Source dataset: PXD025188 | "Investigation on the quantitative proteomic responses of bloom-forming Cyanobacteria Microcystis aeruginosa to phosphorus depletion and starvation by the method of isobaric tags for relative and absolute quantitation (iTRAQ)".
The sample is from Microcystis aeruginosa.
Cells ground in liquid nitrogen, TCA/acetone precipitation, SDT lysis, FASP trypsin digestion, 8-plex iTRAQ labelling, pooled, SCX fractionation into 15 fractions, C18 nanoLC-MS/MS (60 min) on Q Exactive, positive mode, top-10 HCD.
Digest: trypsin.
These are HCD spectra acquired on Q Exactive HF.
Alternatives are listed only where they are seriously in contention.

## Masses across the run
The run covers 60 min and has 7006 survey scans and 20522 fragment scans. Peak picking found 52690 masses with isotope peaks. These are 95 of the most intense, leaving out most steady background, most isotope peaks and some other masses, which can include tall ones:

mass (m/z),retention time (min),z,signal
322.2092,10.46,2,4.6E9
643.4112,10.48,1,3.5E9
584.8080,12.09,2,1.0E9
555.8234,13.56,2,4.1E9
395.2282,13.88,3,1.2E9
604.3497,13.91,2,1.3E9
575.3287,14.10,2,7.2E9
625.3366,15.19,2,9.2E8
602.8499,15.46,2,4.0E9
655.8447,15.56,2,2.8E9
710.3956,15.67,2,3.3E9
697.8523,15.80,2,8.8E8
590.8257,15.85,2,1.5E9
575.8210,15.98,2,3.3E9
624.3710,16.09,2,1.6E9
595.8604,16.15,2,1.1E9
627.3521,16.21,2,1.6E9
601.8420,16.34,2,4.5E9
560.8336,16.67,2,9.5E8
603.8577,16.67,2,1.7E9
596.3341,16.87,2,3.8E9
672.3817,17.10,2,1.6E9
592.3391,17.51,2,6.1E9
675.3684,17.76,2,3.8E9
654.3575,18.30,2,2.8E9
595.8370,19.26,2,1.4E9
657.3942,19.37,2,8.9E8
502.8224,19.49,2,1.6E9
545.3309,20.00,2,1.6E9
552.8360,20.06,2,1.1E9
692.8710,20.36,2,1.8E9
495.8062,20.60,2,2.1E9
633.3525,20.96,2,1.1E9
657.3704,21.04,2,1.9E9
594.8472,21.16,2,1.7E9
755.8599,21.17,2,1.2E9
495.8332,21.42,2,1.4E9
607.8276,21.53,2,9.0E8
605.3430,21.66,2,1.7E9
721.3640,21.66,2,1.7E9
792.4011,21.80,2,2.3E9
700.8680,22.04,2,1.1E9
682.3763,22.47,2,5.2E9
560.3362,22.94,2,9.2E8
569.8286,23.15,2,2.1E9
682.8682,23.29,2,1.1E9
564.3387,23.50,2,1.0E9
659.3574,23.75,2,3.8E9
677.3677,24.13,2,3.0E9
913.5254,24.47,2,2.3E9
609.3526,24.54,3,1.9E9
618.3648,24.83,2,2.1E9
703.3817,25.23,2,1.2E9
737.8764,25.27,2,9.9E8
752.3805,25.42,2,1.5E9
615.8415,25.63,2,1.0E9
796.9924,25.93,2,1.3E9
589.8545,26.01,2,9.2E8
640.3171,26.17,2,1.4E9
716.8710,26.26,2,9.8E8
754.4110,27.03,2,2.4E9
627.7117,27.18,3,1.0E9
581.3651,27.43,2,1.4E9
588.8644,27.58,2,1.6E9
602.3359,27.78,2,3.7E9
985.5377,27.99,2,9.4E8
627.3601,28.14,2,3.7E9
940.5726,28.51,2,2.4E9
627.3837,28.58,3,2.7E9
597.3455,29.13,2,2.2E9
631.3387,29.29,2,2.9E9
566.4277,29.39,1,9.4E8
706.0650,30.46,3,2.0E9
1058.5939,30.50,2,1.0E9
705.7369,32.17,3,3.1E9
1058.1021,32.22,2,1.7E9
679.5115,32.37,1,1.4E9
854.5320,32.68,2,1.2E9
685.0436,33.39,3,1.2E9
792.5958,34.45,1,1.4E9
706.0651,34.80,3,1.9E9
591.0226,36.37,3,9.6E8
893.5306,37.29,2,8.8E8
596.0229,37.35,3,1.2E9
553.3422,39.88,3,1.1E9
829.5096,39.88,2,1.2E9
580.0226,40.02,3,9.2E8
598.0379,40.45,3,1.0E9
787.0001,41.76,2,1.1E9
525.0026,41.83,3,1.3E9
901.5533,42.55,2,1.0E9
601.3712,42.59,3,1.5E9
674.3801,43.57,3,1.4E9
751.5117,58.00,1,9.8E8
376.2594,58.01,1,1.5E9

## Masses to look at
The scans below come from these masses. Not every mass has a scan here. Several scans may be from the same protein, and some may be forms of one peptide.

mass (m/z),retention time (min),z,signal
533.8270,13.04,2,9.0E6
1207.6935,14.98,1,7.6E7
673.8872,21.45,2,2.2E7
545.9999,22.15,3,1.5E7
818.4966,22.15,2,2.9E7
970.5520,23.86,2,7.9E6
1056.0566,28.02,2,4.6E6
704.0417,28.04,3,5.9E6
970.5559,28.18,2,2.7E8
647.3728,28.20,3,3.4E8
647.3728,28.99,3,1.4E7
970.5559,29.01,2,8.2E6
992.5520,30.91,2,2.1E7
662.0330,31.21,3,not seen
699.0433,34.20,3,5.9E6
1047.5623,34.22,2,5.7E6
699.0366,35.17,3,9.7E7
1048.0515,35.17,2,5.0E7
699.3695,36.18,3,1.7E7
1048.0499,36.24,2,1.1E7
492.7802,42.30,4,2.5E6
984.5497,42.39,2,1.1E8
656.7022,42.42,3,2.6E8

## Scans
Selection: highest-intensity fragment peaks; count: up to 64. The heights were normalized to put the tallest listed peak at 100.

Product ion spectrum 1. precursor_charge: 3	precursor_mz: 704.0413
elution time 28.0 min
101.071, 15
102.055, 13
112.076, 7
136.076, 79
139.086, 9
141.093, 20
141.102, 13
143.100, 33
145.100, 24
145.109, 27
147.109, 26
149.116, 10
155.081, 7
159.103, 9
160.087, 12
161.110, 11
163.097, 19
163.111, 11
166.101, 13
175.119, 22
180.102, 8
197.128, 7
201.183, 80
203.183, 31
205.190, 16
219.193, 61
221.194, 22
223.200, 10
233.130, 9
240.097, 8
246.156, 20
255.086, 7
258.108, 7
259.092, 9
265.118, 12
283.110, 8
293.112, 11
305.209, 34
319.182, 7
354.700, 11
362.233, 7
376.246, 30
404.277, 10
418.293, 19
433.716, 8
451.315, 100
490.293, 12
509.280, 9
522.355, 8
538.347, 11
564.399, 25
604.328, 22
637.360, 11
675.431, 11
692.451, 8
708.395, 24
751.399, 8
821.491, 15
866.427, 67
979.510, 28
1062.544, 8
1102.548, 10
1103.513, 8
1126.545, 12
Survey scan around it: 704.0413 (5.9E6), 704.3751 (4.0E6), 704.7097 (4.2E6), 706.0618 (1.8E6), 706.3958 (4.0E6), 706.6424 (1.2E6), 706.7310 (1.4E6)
Rank 1: (itraq8)-ANNFDLM(ox)YEQIK(itraq8)
Confidence: firm
From: phosphoribulokinase (prk, B0JPU3)
Peaks accounted for:
y1: 451.315
imm. Y: 136.076
b5: 866.427
intact tag: 305.209
b1: 376.246
b6: 979.510
y2: 564.399
b3: 604.328
imm. Q: 101.071
y4: 821.491
imm. E: 102.055
b7: 1126.545
b2: 490.293
y3-NH3: 675.431
b4: 751.399
b7-CH4SO: 1062.544
y3: 692.451

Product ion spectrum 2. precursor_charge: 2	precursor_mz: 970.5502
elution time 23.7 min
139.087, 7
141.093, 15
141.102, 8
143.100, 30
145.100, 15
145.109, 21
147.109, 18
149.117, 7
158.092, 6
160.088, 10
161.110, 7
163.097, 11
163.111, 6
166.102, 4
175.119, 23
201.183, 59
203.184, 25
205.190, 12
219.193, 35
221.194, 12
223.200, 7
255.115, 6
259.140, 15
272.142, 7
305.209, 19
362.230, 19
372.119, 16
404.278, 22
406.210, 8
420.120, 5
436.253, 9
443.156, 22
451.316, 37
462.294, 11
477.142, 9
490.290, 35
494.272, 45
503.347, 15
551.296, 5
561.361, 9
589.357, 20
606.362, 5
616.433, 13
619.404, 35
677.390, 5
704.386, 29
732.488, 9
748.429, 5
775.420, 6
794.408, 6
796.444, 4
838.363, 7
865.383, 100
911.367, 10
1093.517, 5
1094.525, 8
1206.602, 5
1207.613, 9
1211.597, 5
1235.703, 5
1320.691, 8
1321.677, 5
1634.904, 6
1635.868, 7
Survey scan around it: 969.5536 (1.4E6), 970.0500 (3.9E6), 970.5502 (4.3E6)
Rank 1: (itraq8)-VVLIGVAGDSGC(cam)GK(itraq8)
Confidence: good
From: phosphoribulokinase (prk, B0JPU3)
Peaks accounted for:
y1: 451.316
b1: 404.278
intact tag: 305.209
b2: 503.347
b3: 616.433
y5-H2O: 794.408
y10: 1211.597

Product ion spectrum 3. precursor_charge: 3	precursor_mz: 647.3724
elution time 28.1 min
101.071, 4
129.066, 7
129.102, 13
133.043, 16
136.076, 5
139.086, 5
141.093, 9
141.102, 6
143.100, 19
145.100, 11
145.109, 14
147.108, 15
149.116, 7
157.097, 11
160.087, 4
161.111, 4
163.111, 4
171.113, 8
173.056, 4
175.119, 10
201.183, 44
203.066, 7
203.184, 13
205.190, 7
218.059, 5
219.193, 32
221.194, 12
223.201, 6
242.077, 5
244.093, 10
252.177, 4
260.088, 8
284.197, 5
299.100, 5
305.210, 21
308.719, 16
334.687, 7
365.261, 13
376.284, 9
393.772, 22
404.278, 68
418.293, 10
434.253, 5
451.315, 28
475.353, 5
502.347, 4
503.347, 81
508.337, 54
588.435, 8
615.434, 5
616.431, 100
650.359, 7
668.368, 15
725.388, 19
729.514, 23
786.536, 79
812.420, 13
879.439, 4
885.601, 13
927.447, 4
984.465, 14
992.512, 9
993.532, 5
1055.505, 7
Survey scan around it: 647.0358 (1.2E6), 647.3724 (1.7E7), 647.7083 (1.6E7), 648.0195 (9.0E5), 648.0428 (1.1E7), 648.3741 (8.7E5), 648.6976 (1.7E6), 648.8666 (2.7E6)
Same neutral mass as scan 2, at another charge, but 4 min later. Shared peaks include that scan's b1, b2, b3 and y1.
Rank 1: (itraq8)-VVLIGVAGDSGC(cam)GK(itraq8)
Confidence: firm
From: phosphoribulokinase (prk, B0JPU3)
Peaks accounted for:
b3: 616.431
b2: 503.347
b5: 786.536
b1: 404.278
y2: 508.337
y1: 451.315
b4: 729.514
intact tag: 305.210
y4: 725.388
imm. C(cam): 133.043
y3: 668.368
y7: 984.465
y5: 812.420
GV-CO internal: 129.102
b6: 885.601
GV internal: 157.097
AGD internal: 244.093
a1: 376.284
a3: 588.435
IG internal: 171.113
GDS internal: 260.088
AG internal: 129.066
y3++: 334.687
y8: 1055.505
DS internal: 203.066
y3-H2O: 650.359
LIG internal: 284.197
GDS-H2O internal: 242.077
GC(cam) internal: 218.059
a2: 475.353
GD internal: 173.056
y6: 927.447
AG-CO internal: 101.071

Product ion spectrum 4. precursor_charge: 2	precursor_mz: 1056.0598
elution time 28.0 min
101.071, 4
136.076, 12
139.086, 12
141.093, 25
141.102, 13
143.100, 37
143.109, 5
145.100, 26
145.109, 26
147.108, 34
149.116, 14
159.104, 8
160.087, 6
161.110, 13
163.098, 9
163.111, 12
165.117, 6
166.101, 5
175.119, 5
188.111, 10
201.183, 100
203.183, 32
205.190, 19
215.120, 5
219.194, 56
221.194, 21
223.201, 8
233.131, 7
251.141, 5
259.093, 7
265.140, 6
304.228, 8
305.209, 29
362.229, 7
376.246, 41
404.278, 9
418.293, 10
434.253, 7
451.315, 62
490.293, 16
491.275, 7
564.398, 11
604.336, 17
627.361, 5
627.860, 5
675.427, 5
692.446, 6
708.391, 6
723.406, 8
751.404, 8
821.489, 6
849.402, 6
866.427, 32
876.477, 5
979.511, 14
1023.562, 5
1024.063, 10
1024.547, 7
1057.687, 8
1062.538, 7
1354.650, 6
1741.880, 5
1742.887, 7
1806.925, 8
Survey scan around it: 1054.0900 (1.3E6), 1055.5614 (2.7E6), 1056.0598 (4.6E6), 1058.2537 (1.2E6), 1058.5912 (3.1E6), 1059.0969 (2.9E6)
Rank 1: (itraq8)-ANNFDLM(ox)YEQIK(itraq8) as its M+1 isotope
Confidence: firm
From: phosphoribulokinase (prk, B0JPU3)
Peaks accounted for:
y1: 451.315
b1: 376.246
b5: 866.427
intact tag: 305.209
b3: 604.336
b2: 490.293
b6: 979.511
imm. Y: 136.076
y2: 564.398
precursor-CH4SO++ isotope: 1024.063
b4: 751.404
a4: 723.406
y4: 821.489
b5-NH3: 849.402
b9-CH4SO: 1354.650
y3-NH3: 675.427
precursor-CH4SO++: 1023.562
imm. Q: 101.071

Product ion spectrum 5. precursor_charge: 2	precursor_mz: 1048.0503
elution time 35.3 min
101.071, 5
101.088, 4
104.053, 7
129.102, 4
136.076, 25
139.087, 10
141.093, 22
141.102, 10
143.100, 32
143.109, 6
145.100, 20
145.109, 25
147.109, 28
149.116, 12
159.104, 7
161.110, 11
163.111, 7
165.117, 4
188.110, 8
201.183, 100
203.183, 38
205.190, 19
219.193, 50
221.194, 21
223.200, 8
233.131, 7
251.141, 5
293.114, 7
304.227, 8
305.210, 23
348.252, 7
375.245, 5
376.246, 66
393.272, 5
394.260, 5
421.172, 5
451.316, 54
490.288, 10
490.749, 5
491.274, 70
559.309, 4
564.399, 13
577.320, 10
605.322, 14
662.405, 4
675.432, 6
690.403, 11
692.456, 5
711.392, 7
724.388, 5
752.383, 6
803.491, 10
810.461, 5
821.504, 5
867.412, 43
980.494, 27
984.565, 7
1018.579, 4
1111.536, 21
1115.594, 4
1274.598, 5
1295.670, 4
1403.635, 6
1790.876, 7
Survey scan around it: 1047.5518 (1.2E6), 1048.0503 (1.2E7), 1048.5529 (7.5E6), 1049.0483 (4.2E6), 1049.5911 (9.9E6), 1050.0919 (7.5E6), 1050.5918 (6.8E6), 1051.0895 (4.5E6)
Compared with scan 1, the neutral mass is about 15.02 Da lighter. Shared peaks include that scan's b1, y1, y2, y3 and y4. Moved by the same mass: that scan's b7 to 1111.536.
Rank 1: (itraq8)-AN(deam)NFDLMYEQIK(itraq8)
Confidence: good
Alternative assignments: (itraq8)-ANN(deam)FDLMYEQIK(itraq8) (speculative)
Localization is not certain.
From: phosphoribulokinase (prk, B0JPU3)
Fragments explained for the first candidate:
b2: 491.274
b1: 376.246
y1: 451.316
b5: 867.412
b6: 980.494
imm. Y: 136.076
intact tag: 305.210
b7: 1111.536
b3: 605.322
y2: 564.399
y4-H2O: 803.491
a3: 577.320
y5: 984.565
a1: 348.252
imm. M: 104.053
YE internal: 293.114
b9: 1403.635
b4: 752.383
y3-NH3: 675.432
b8: 1274.598
YEQ internal: 421.172
imm. Q: 101.071
y4: 821.504
y3: 692.456
a4: 724.388
y6: 1115.594

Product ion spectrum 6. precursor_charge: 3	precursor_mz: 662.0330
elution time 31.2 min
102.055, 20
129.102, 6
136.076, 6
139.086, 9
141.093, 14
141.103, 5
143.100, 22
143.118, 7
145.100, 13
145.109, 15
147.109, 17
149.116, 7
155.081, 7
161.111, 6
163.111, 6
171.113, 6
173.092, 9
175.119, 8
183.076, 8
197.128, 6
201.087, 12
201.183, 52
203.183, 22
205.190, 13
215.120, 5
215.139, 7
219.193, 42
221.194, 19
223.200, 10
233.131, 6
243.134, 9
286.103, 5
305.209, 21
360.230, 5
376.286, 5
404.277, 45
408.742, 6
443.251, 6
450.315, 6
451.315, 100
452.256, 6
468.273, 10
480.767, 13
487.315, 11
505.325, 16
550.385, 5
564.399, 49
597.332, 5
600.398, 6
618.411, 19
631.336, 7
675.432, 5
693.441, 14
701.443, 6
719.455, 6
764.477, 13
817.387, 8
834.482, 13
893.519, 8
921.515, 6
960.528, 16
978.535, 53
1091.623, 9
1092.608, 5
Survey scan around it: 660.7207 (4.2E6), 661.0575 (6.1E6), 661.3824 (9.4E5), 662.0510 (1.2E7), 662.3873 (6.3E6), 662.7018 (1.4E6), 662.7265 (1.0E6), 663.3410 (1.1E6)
Rank 1: (itraq8)-YYGEM(ox)TELLLK(itraq8)
Confidence: firm
From: phosphoribulokinase (prk, B0JPU3)
Peaks accounted for:
y1: 451.315
y2: 564.399
intact tag: 305.209
imm. E: 102.055
b1: 468.273
b2: 631.336
imm. Y: 136.076

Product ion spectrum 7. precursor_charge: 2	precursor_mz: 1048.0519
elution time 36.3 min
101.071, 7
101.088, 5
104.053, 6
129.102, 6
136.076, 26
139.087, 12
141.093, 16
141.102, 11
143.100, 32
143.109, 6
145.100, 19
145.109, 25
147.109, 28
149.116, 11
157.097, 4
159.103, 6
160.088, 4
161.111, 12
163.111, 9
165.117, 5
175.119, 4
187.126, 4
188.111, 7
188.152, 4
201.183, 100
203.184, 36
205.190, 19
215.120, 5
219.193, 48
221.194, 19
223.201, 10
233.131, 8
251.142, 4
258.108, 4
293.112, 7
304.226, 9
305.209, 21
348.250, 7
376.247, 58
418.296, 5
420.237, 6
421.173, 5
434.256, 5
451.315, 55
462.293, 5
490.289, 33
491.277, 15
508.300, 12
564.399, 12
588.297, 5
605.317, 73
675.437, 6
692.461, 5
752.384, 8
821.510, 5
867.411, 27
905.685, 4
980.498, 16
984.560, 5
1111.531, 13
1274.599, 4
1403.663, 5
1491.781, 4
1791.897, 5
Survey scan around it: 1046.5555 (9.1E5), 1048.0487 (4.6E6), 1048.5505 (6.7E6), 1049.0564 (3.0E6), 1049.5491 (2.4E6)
Same precursor as scan 5. A modification may sit on another residue here, which would move the fragments between the two sites. The peaks in common include scan 5's b6, b7, b8, y1, y2, y3, y4 and y5.
Rank 1: (itraq8)-ANN(deam)FDLMYEQIK(itraq8)
Confidence: fair
Alternative assignments: (itraq8)-AN(deam)NFDLMYEQIK(itraq8) (speculative)
Localization is not certain.
From: phosphoribulokinase (prk, B0JPU3)
Fragments explained for the first candidate:
b3: 605.317
b1: 376.247
y1: 451.315
b2: 490.289
b5: 867.411
imm. Y: 136.076
intact tag: 305.209
b6: 980.498
b7: 1111.531
y2: 564.399
b4: 752.384
imm. Q: 101.071
a1: 348.250
imm. M: 104.053
y3-NH3: 675.437
a2: 462.293
y3: 692.461
YEQ internal: 421.173
b3-NH3: 588.297
y4: 821.510
y5: 984.560
b8: 1274.599

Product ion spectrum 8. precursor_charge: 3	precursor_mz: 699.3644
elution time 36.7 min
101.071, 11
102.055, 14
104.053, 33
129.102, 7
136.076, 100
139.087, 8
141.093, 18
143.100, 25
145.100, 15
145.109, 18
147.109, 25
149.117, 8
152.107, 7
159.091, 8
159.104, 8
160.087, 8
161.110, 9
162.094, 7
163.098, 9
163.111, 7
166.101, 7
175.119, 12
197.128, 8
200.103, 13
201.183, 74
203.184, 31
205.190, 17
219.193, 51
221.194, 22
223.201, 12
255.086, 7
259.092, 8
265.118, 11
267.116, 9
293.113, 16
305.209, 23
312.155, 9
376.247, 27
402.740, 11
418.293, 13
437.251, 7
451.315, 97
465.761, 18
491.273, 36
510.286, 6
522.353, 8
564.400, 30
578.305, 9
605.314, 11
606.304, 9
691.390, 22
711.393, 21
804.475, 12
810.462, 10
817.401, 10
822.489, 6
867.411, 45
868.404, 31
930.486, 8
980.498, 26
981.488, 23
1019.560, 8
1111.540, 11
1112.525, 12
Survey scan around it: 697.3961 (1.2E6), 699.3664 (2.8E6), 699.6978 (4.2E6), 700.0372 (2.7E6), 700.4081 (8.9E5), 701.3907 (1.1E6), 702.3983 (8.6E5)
Relative to scan 5, this peptide measures about 0.99 Da heavier. Shared peaks include scan 5's b1, b2, b3, b5, b6, b7, y1 and y2. Moved by the same mass: that scan's y4 to 822.489.
Rank 1: (itraq8)-AN(deam)NFDLMYEQ(deam)IK(itraq8)
Confidence: firm
From: phosphoribulokinase (prk, B0JPU3)
Peaks accounted for:
imm. Y: 136.076
y1: 451.315
b5: 867.411
b2: 491.273
imm. M: 104.053
y2: 564.400
b1: 376.247
b6: 980.498
intact tag: 305.209
imm. E: 102.055
y4-H2O: 804.475
y4-H2O++: 402.740
b7: 1111.540
b3: 605.314
y4: 822.489

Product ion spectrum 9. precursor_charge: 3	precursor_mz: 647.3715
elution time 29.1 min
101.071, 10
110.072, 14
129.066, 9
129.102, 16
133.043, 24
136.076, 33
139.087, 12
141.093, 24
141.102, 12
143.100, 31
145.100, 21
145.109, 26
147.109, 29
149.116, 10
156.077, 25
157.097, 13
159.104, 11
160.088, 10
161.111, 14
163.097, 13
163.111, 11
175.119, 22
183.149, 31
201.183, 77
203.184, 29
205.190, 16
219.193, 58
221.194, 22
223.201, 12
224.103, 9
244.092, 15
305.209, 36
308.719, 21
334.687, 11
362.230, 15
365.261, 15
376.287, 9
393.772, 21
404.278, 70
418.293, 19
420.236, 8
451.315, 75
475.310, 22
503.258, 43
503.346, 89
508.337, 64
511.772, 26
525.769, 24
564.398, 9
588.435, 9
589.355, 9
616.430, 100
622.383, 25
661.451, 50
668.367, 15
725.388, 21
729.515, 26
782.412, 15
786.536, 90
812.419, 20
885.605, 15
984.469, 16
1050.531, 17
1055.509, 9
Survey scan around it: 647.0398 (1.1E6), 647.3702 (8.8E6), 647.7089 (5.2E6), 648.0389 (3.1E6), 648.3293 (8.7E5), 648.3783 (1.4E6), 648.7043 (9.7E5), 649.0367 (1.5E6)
The same precursor as scan 3. Shared peaks include scan 3's y1, y2, y3, y3++, y4, y5, y7 and y8.
Rank 1: (itraq8)-VVLIGVAGDSGC(cam)GK(itraq8)
Confidence: firm
From: phosphoribulokinase (prk, B0JPU3)
Peaks accounted for:
b3: 616.430
b5: 786.536
b2: 503.346
y1: 451.315
b1: 404.278
y2: 508.337
intact tag: 305.209
b4: 729.515
imm. C(cam): 133.043
y4: 725.388
y5: 812.419
y7: 984.469
AGD internal: 244.092
y3: 668.367
b6: 885.605
y3++: 334.687
y8: 1055.509
a1: 376.287
a3: 588.435

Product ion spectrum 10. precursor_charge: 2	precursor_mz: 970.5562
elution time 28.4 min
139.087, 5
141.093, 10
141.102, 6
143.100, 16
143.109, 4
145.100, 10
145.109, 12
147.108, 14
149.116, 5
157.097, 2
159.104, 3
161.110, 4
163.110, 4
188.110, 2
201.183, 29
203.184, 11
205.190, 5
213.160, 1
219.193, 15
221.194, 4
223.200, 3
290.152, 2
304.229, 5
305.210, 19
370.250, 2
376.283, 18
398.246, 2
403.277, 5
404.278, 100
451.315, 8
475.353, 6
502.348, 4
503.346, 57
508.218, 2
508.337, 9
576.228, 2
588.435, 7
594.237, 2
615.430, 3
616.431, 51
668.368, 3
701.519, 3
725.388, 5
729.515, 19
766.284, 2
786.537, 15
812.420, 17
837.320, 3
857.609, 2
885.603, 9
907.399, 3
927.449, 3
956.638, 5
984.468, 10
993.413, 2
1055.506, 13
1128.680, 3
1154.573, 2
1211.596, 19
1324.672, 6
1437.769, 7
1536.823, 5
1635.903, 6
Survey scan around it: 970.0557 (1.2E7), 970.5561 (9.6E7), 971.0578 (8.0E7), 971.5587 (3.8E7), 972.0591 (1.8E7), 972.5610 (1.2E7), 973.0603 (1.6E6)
The same neutral mass as scan 3, in a different charge state and at about the same time. The peaks in common include scan 3's y1, y2, y3, y4, y5, y6, y7 and y8.
Rank 1: (itraq8)-VVLIGVAGDSGC(cam)GK(itraq8)
Confidence: firm
From: phosphoribulokinase (prk, B0JPU3)
Peaks accounted for:
b1: 404.278
b2: 503.346
b3: 616.431
intact tag: 305.210
b4: 729.515
y10: 1211.596
a1: 376.283
y5: 812.420
b5: 786.537
y8: 1055.506
y7: 984.468
b6: 885.603
y2: 508.337
y1: 451.315
a3: 588.435
y12: 1437.769
y11: 1324.672
a2: 475.353
y4: 725.388
y13: 1536.823
b7: 956.638
y3: 668.368
b9: 1128.680
y6: 927.449
a4: 701.519
a6: 857.609
y9: 1154.573
GV internal: 157.097
VL internal: 213.160

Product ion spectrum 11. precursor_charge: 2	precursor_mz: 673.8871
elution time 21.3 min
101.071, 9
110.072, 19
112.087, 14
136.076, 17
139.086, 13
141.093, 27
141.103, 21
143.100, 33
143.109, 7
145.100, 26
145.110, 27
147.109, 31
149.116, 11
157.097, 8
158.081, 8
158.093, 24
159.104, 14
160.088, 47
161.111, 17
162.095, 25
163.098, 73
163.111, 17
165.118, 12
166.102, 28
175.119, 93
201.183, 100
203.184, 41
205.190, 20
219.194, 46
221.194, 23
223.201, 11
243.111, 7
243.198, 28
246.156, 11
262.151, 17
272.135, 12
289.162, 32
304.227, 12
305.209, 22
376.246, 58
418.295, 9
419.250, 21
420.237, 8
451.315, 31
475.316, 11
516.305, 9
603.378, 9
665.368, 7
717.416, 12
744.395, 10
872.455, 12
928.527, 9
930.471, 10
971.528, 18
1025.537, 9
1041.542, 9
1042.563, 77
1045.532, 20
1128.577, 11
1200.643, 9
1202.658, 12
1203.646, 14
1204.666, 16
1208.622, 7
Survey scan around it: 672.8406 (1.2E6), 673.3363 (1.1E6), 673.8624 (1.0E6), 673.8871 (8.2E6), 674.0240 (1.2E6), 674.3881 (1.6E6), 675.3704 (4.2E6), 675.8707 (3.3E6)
Rank 1: (itraq8)-AVQNVIENR
Confidence: firm
From: Protein translocase subunit SecD (secD, B0JP74)
Peaks accounted for:
y1: 175.119
b1: 376.246
y2: 289.162
y1-NH3: 158.093
intact tag: 305.209
y8: 971.528
imm. R-NH3: 112.087
b4: 717.416
y2-NH3: 272.135
y7: 872.455
b2: 475.316
y6: 744.395
b3: 603.378
imm. Q: 101.071
precursor-NH3++: 665.368

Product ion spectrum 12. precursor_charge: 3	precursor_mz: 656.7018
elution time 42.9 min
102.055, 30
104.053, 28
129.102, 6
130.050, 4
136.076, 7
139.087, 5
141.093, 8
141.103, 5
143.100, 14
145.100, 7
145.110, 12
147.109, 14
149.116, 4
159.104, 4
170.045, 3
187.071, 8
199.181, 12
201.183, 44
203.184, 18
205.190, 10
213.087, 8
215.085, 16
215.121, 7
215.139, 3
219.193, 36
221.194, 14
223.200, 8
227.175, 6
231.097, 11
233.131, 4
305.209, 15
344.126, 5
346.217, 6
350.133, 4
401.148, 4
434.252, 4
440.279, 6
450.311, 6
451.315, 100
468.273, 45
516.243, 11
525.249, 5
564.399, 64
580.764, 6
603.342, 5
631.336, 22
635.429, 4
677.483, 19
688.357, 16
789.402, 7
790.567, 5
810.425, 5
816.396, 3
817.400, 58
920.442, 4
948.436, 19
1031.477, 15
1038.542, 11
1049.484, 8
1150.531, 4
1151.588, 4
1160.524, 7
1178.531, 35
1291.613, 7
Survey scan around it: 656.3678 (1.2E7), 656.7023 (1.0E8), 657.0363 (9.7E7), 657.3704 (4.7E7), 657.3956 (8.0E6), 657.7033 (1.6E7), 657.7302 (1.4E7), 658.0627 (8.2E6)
Against scan 6, the neutral mass is about 15.99 Da lighter. Recurring here: that scan's b1, b2, y1 and y2.
Rank 1: (itraq8)-YYGEMTELLLK(itraq8)
Confidence: firm
From: phosphoribulokinase (prk, B0JPU3)
Peaks accounted for:
y1: 451.315
y2: 564.399
b4: 817.400
b1: 468.273
b7: 1178.531
imm. E: 102.055
imm. M: 104.053
b2: 631.336
b5: 948.436
y3: 677.483
b3: 688.357
b6-H2O: 1031.477
intact tag: 305.209
LL-CO internal: 199.181
TE internal: 231.097
b6: 1049.484
TE-H2O internal: 213.087
GE internal: 187.071
imm. Y: 136.076
a4: 789.402
b7-H2O: 1160.524
b8: 1291.613
a1: 440.279
LL internal: 227.175
a2: 603.342
y4: 790.567
a5: 920.442
a7: 1150.531
YGE internal: 350.133

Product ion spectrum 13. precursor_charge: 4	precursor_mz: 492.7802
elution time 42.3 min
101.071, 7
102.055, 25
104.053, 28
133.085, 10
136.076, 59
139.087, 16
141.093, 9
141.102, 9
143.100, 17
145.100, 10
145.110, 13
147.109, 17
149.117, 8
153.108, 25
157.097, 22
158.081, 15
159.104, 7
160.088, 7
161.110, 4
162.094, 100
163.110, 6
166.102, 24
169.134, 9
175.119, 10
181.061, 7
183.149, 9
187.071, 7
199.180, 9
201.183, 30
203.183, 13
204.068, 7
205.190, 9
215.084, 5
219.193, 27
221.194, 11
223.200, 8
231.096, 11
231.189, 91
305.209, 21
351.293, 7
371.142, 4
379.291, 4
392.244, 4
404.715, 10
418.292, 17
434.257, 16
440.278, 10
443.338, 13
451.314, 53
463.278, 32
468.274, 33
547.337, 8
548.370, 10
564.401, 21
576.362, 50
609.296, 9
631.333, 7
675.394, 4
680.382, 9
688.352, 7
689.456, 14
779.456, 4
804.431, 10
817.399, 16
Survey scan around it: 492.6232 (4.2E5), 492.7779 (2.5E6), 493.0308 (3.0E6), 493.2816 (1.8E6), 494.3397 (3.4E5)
Same neutral mass as scan 12, at another charge. Shared peaks include scan 12's b1, b2, b3, b4, y1 and y2.
Rank 1: (itraq8)-YYGEMTELLLK(itraq8)
Confidence: good
From: phosphoribulokinase (prk, B0JPU3)
Peaks accounted for:
imm. Y: 136.076
y1: 451.314
y7++: 576.362
b1: 468.274
imm. M: 104.053
imm. E: 102.055
intact tag: 305.209
y2: 564.401
b4: 817.399
a1: 440.278
b2: 631.333
b3: 688.352

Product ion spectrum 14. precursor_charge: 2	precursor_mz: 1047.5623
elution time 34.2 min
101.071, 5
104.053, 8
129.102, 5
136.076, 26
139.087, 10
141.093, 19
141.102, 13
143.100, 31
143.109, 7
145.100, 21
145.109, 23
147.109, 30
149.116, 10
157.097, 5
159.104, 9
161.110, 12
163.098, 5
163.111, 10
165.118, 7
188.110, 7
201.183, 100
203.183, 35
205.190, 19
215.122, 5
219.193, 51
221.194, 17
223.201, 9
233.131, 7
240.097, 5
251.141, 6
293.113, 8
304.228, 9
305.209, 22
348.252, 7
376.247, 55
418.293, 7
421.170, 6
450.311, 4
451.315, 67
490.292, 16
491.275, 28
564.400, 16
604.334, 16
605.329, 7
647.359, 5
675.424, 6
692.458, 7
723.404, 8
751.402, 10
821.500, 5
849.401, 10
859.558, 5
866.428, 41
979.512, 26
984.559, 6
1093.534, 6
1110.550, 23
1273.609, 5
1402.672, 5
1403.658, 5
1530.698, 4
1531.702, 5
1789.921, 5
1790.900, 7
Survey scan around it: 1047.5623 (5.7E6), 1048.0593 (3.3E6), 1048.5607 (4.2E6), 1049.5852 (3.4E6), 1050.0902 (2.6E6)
Against scan 5, the neutral mass is about 0.98 Da lighter. Shared peaks include that scan's b1, y1, y2, y3, y4 and y5. Moved by the same mass: that scan's b2 to 490.292, b3 to 604.334, b4 to 751.402, b5 to 866.428, b6 to 979.512.
Rank 1: (itraq8)-ANNFDLMYEQIK(itraq8)
Confidence: firm
From: phosphoribulokinase (prk, B0JPU3)
Peaks accounted for:
y1: 451.315
b1: 376.247
b5: 866.428
imm. Y: 136.076
b6: 979.512
b7: 1110.550
intact tag: 305.209
b3: 604.334
y2: 564.400
b2: 490.292
b5-NH3: 849.401
b4: 751.402
imm. M: 104.053
a4: 723.404
y3: 692.458
a1: 348.252
YEQ internal: 421.170
b7-NH3: 1093.534
y5: 984.559
y4: 821.500
imm. Q: 101.071
b8: 1273.609

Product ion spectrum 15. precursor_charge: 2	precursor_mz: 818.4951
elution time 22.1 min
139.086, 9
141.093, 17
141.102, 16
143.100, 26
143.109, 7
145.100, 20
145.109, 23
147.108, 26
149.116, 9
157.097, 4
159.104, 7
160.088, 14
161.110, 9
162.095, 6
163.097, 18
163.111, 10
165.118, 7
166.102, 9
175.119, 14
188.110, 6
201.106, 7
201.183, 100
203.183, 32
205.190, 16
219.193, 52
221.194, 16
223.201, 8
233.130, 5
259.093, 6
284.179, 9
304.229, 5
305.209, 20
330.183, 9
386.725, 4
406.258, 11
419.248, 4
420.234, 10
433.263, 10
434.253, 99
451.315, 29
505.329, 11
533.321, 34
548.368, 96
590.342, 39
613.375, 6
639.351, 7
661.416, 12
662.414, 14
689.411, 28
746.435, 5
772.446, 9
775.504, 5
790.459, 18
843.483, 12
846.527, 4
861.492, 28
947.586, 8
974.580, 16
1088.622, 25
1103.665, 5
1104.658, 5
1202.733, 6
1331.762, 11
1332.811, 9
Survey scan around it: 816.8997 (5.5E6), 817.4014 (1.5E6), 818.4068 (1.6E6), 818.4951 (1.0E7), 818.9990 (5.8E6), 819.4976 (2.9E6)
Rank 1: (itraq8)-EVGVTALNPK(itraq8)
Confidence: firm
From: phosphoribulokinase (prk, B0JPU3)
Peaks accounted for:
b1: 434.253
y2: 548.368
b3: 590.342
b2: 533.321
y1: 451.315
b4: 689.411
b6: 861.492
b8: 1088.622
intact tag: 305.209
b5: 790.459
b7: 974.580
y3: 662.414
a4: 661.416
b6-H2O: 843.483
a1: 406.258
a2: 505.329
b5-H2O: 772.446
y6: 947.586
y9: 1202.733
y4: 775.504
y8: 1103.665
VG internal: 157.097
y5: 846.527

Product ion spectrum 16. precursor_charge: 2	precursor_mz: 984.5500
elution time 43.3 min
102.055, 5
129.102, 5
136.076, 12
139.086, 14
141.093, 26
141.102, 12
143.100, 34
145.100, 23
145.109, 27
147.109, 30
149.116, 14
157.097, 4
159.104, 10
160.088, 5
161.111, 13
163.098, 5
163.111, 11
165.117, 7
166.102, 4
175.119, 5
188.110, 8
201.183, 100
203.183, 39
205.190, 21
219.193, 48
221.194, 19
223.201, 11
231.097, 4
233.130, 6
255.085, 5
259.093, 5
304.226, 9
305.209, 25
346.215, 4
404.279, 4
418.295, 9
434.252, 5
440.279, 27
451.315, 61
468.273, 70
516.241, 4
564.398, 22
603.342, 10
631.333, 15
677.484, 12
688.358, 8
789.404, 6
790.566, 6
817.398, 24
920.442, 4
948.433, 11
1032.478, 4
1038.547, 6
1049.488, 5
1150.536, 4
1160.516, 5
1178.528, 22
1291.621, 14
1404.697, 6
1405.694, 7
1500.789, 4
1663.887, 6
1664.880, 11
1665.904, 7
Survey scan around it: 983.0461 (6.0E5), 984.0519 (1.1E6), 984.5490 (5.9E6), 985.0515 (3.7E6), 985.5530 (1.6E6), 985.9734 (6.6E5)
Same neutral mass as scan 12, at another charge and at about the same time. Shared peaks include scan 12's b5, b6, b7, b8, y1, y2, y3 and y4.
Rank 1: (itraq8)-YYGEMTELLLK(itraq8)
Confidence: firm
From: phosphoribulokinase (prk, B0JPU3)
Peaks accounted for:
b1: 468.273
y1: 451.315
a1: 440.279
intact tag: 305.209
b4: 817.398
b7: 1178.528
y2: 564.398
b2: 631.333
b8: 1291.621
imm. Y: 136.076
y3: 677.484
b5: 948.433
a2: 603.342
b3: 688.358
b9 isotope: 1405.694
y4: 790.566
b9: 1404.697
a4: 789.404
imm. E: 102.055
b7-H2O: 1160.516
b6: 1049.488
a5: 920.442
a7: 1150.536

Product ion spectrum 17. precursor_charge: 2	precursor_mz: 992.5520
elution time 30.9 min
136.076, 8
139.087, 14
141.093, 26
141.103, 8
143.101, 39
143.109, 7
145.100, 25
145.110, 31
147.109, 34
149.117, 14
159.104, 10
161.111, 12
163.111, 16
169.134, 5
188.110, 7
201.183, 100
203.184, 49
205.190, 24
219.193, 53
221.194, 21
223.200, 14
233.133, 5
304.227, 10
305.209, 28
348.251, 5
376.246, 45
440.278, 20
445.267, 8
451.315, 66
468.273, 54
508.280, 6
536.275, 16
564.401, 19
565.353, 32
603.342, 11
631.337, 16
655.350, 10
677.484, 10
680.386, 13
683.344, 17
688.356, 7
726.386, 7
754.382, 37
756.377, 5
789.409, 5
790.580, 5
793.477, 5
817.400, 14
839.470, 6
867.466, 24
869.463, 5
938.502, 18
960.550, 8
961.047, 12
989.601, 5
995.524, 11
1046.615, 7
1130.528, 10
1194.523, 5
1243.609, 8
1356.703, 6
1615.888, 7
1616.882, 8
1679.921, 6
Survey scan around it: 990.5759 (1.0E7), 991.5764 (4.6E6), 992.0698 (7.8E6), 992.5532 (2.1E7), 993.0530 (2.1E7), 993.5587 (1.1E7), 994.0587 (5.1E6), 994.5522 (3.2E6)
Same neutral mass as scan 6, at another charge and at about the same time. Shared peaks include scan 6's b1, b2, y1 and y2.
Rank 1: (itraq8)-YYGEM(ox)TELLLK(itraq8)
Confidence: firm
From: phosphoribulokinase (prk, B0JPU3)
Peaks accounted for:
y1: 451.315
b1: 468.273
intact tag: 305.209
a1: 440.278
y2: 564.401
b2: 631.337
b4: 817.400
precursor-CH4SO++ isotope: 961.047
a2: 603.342
b7-CH4SO: 1130.528
y3: 677.484
imm. Y: 136.076
b8-CH4SO: 1243.609
precursor-CH4SO++: 960.550
b3: 688.356
b7: 1194.523
a4: 789.409

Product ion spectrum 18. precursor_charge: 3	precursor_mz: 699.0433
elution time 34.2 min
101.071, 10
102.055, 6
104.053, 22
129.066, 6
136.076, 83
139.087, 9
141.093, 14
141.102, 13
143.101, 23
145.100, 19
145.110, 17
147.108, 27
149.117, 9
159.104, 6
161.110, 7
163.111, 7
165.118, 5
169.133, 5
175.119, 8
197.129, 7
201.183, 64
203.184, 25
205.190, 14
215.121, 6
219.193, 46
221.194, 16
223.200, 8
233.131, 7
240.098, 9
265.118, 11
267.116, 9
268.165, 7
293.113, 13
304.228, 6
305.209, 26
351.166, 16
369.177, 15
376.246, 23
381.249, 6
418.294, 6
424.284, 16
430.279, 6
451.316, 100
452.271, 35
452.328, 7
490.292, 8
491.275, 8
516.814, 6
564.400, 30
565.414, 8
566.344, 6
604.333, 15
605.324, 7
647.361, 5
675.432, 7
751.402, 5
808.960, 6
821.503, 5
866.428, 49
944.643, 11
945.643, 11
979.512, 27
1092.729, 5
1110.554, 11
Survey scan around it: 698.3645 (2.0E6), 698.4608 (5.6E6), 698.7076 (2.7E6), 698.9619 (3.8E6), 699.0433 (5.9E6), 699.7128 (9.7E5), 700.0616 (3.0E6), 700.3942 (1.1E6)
Rank 1: (itraq8)-ANNFDLMYEQIK(itraq8) as its M+1 isotope
Confidence: firm
From: phosphoribulokinase (prk, B0JPU3)
Peaks accounted for:
y1: 451.316
imm. Y: 136.076
b5: 866.428
y2: 564.400
b6: 979.512
intact tag: 305.209
b1: 376.246
imm. M: 104.053
b3: 604.333
b7: 1110.554
imm. Q: 101.071
b2: 490.292
y3-NH3: 675.432
imm. E: 102.055
y4: 821.503
b4: 751.402

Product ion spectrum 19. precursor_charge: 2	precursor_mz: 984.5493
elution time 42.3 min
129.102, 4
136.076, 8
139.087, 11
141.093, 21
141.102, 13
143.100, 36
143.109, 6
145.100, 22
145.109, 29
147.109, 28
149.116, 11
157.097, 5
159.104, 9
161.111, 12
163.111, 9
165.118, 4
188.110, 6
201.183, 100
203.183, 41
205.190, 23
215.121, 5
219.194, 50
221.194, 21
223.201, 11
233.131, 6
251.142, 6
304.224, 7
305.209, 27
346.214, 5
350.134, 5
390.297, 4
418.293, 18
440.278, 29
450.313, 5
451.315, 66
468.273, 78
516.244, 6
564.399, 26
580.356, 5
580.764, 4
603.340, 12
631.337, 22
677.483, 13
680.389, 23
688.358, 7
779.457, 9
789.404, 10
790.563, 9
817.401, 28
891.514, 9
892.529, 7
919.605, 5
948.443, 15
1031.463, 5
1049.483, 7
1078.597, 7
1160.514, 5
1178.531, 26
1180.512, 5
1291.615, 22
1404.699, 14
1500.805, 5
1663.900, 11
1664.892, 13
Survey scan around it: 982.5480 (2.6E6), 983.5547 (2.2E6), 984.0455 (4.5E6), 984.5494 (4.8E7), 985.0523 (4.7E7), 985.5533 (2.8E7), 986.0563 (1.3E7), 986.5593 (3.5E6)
The same neutral mass as scan 12, at another charge. Recurring here: scan 12's b5, b6, b7, b8, y1, y2, y3 and y4.
Rank 1: (itraq8)-YYGEMTELLLK(itraq8)
Confidence: firm
From: phosphoribulokinase (prk, B0JPU3)
Peaks accounted for:
b1: 468.273
y1: 451.315
a1: 440.278
b4: 817.401
intact tag: 305.209
b7: 1178.531
y2: 564.399
b2: 631.337
b8: 1291.615
b5: 948.443
b9: 1404.699
y3: 677.483
a2: 603.340
a4: 789.404
y4: 790.563
imm. Y: 136.076
b3: 688.358
b6: 1049.483
y10: 1500.805
b7-H2O: 1160.514
YGE internal: 350.134
b6-H2O: 1031.463
y5: 919.605

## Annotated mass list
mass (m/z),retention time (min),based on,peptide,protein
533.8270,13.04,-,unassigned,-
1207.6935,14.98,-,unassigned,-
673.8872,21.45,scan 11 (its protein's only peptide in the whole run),(itraq8)-AVQNVIENR,secD (rests on one peptide)
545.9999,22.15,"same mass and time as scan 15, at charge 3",(itraq8)-EVGVTALNPK(itraq8),prk
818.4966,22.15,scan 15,(itraq8)-EVGVTALNPK(itraq8),prk
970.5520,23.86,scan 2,(itraq8)-VVLIGVAGDSGC(cam)GK(itraq8),prk
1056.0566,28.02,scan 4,(itraq8)-ANNFDLM(ox)YEQIK(itraq8) as its M+1 isotope,prk
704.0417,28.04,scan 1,(itraq8)-ANNFDLM(ox)YEQIK(itraq8),prk
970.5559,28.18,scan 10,(itraq8)-VVLIGVAGDSGC(cam)GK(itraq8),prk
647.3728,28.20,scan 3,(itraq8)-VVLIGVAGDSGC(cam)GK(itraq8),prk
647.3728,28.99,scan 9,(itraq8)-VVLIGVAGDSGC(cam)GK(itraq8),prk
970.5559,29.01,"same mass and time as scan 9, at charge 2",(itraq8)-VVLIGVAGDSGC(cam)GK(itraq8),prk
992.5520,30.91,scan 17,(itraq8)-YYGEM(ox)TELLLK(itraq8),prk
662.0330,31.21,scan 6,(itraq8)-YYGEM(ox)TELLLK(itraq8),prk
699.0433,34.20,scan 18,(itraq8)-ANNFDLMYEQIK(itraq8) as its M+1 isotope,prk
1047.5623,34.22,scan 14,(itraq8)-ANNFDLMYEQIK(itraq8),prk
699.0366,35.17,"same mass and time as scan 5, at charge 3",(itraq8)-AN(deam)NFDLMYEQIK(itraq8) (site uncertain),prk
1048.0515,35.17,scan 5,(itraq8)-AN(deam)NFDLMYEQIK(itraq8) (site uncertain),prk
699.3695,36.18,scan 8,(itraq8)-AN(deam)NFDLMYEQ(deam)IK(itraq8),prk
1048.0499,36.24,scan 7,(itraq8)-ANN(deam)FDLMYEQIK(itraq8) (site uncertain),prk
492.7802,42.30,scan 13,(itraq8)-YYGEMTELLLK(itraq8),prk
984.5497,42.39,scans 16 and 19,(itraq8)-YYGEMTELLLK(itraq8),prk
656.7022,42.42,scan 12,(itraq8)-YYGEMTELLLK(itraq8),prk

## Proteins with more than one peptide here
- Scans 1, 2, 3, 4, 5, 6, 7, 8, 9, 10, 12, 13, 14, 15, 16, 17, 18 and 19: 4 peptides of phosphoribulokinase (prk, B0JPU3). These scans cover residues 8-21, 55-76 and 283-293 of its 333 residues.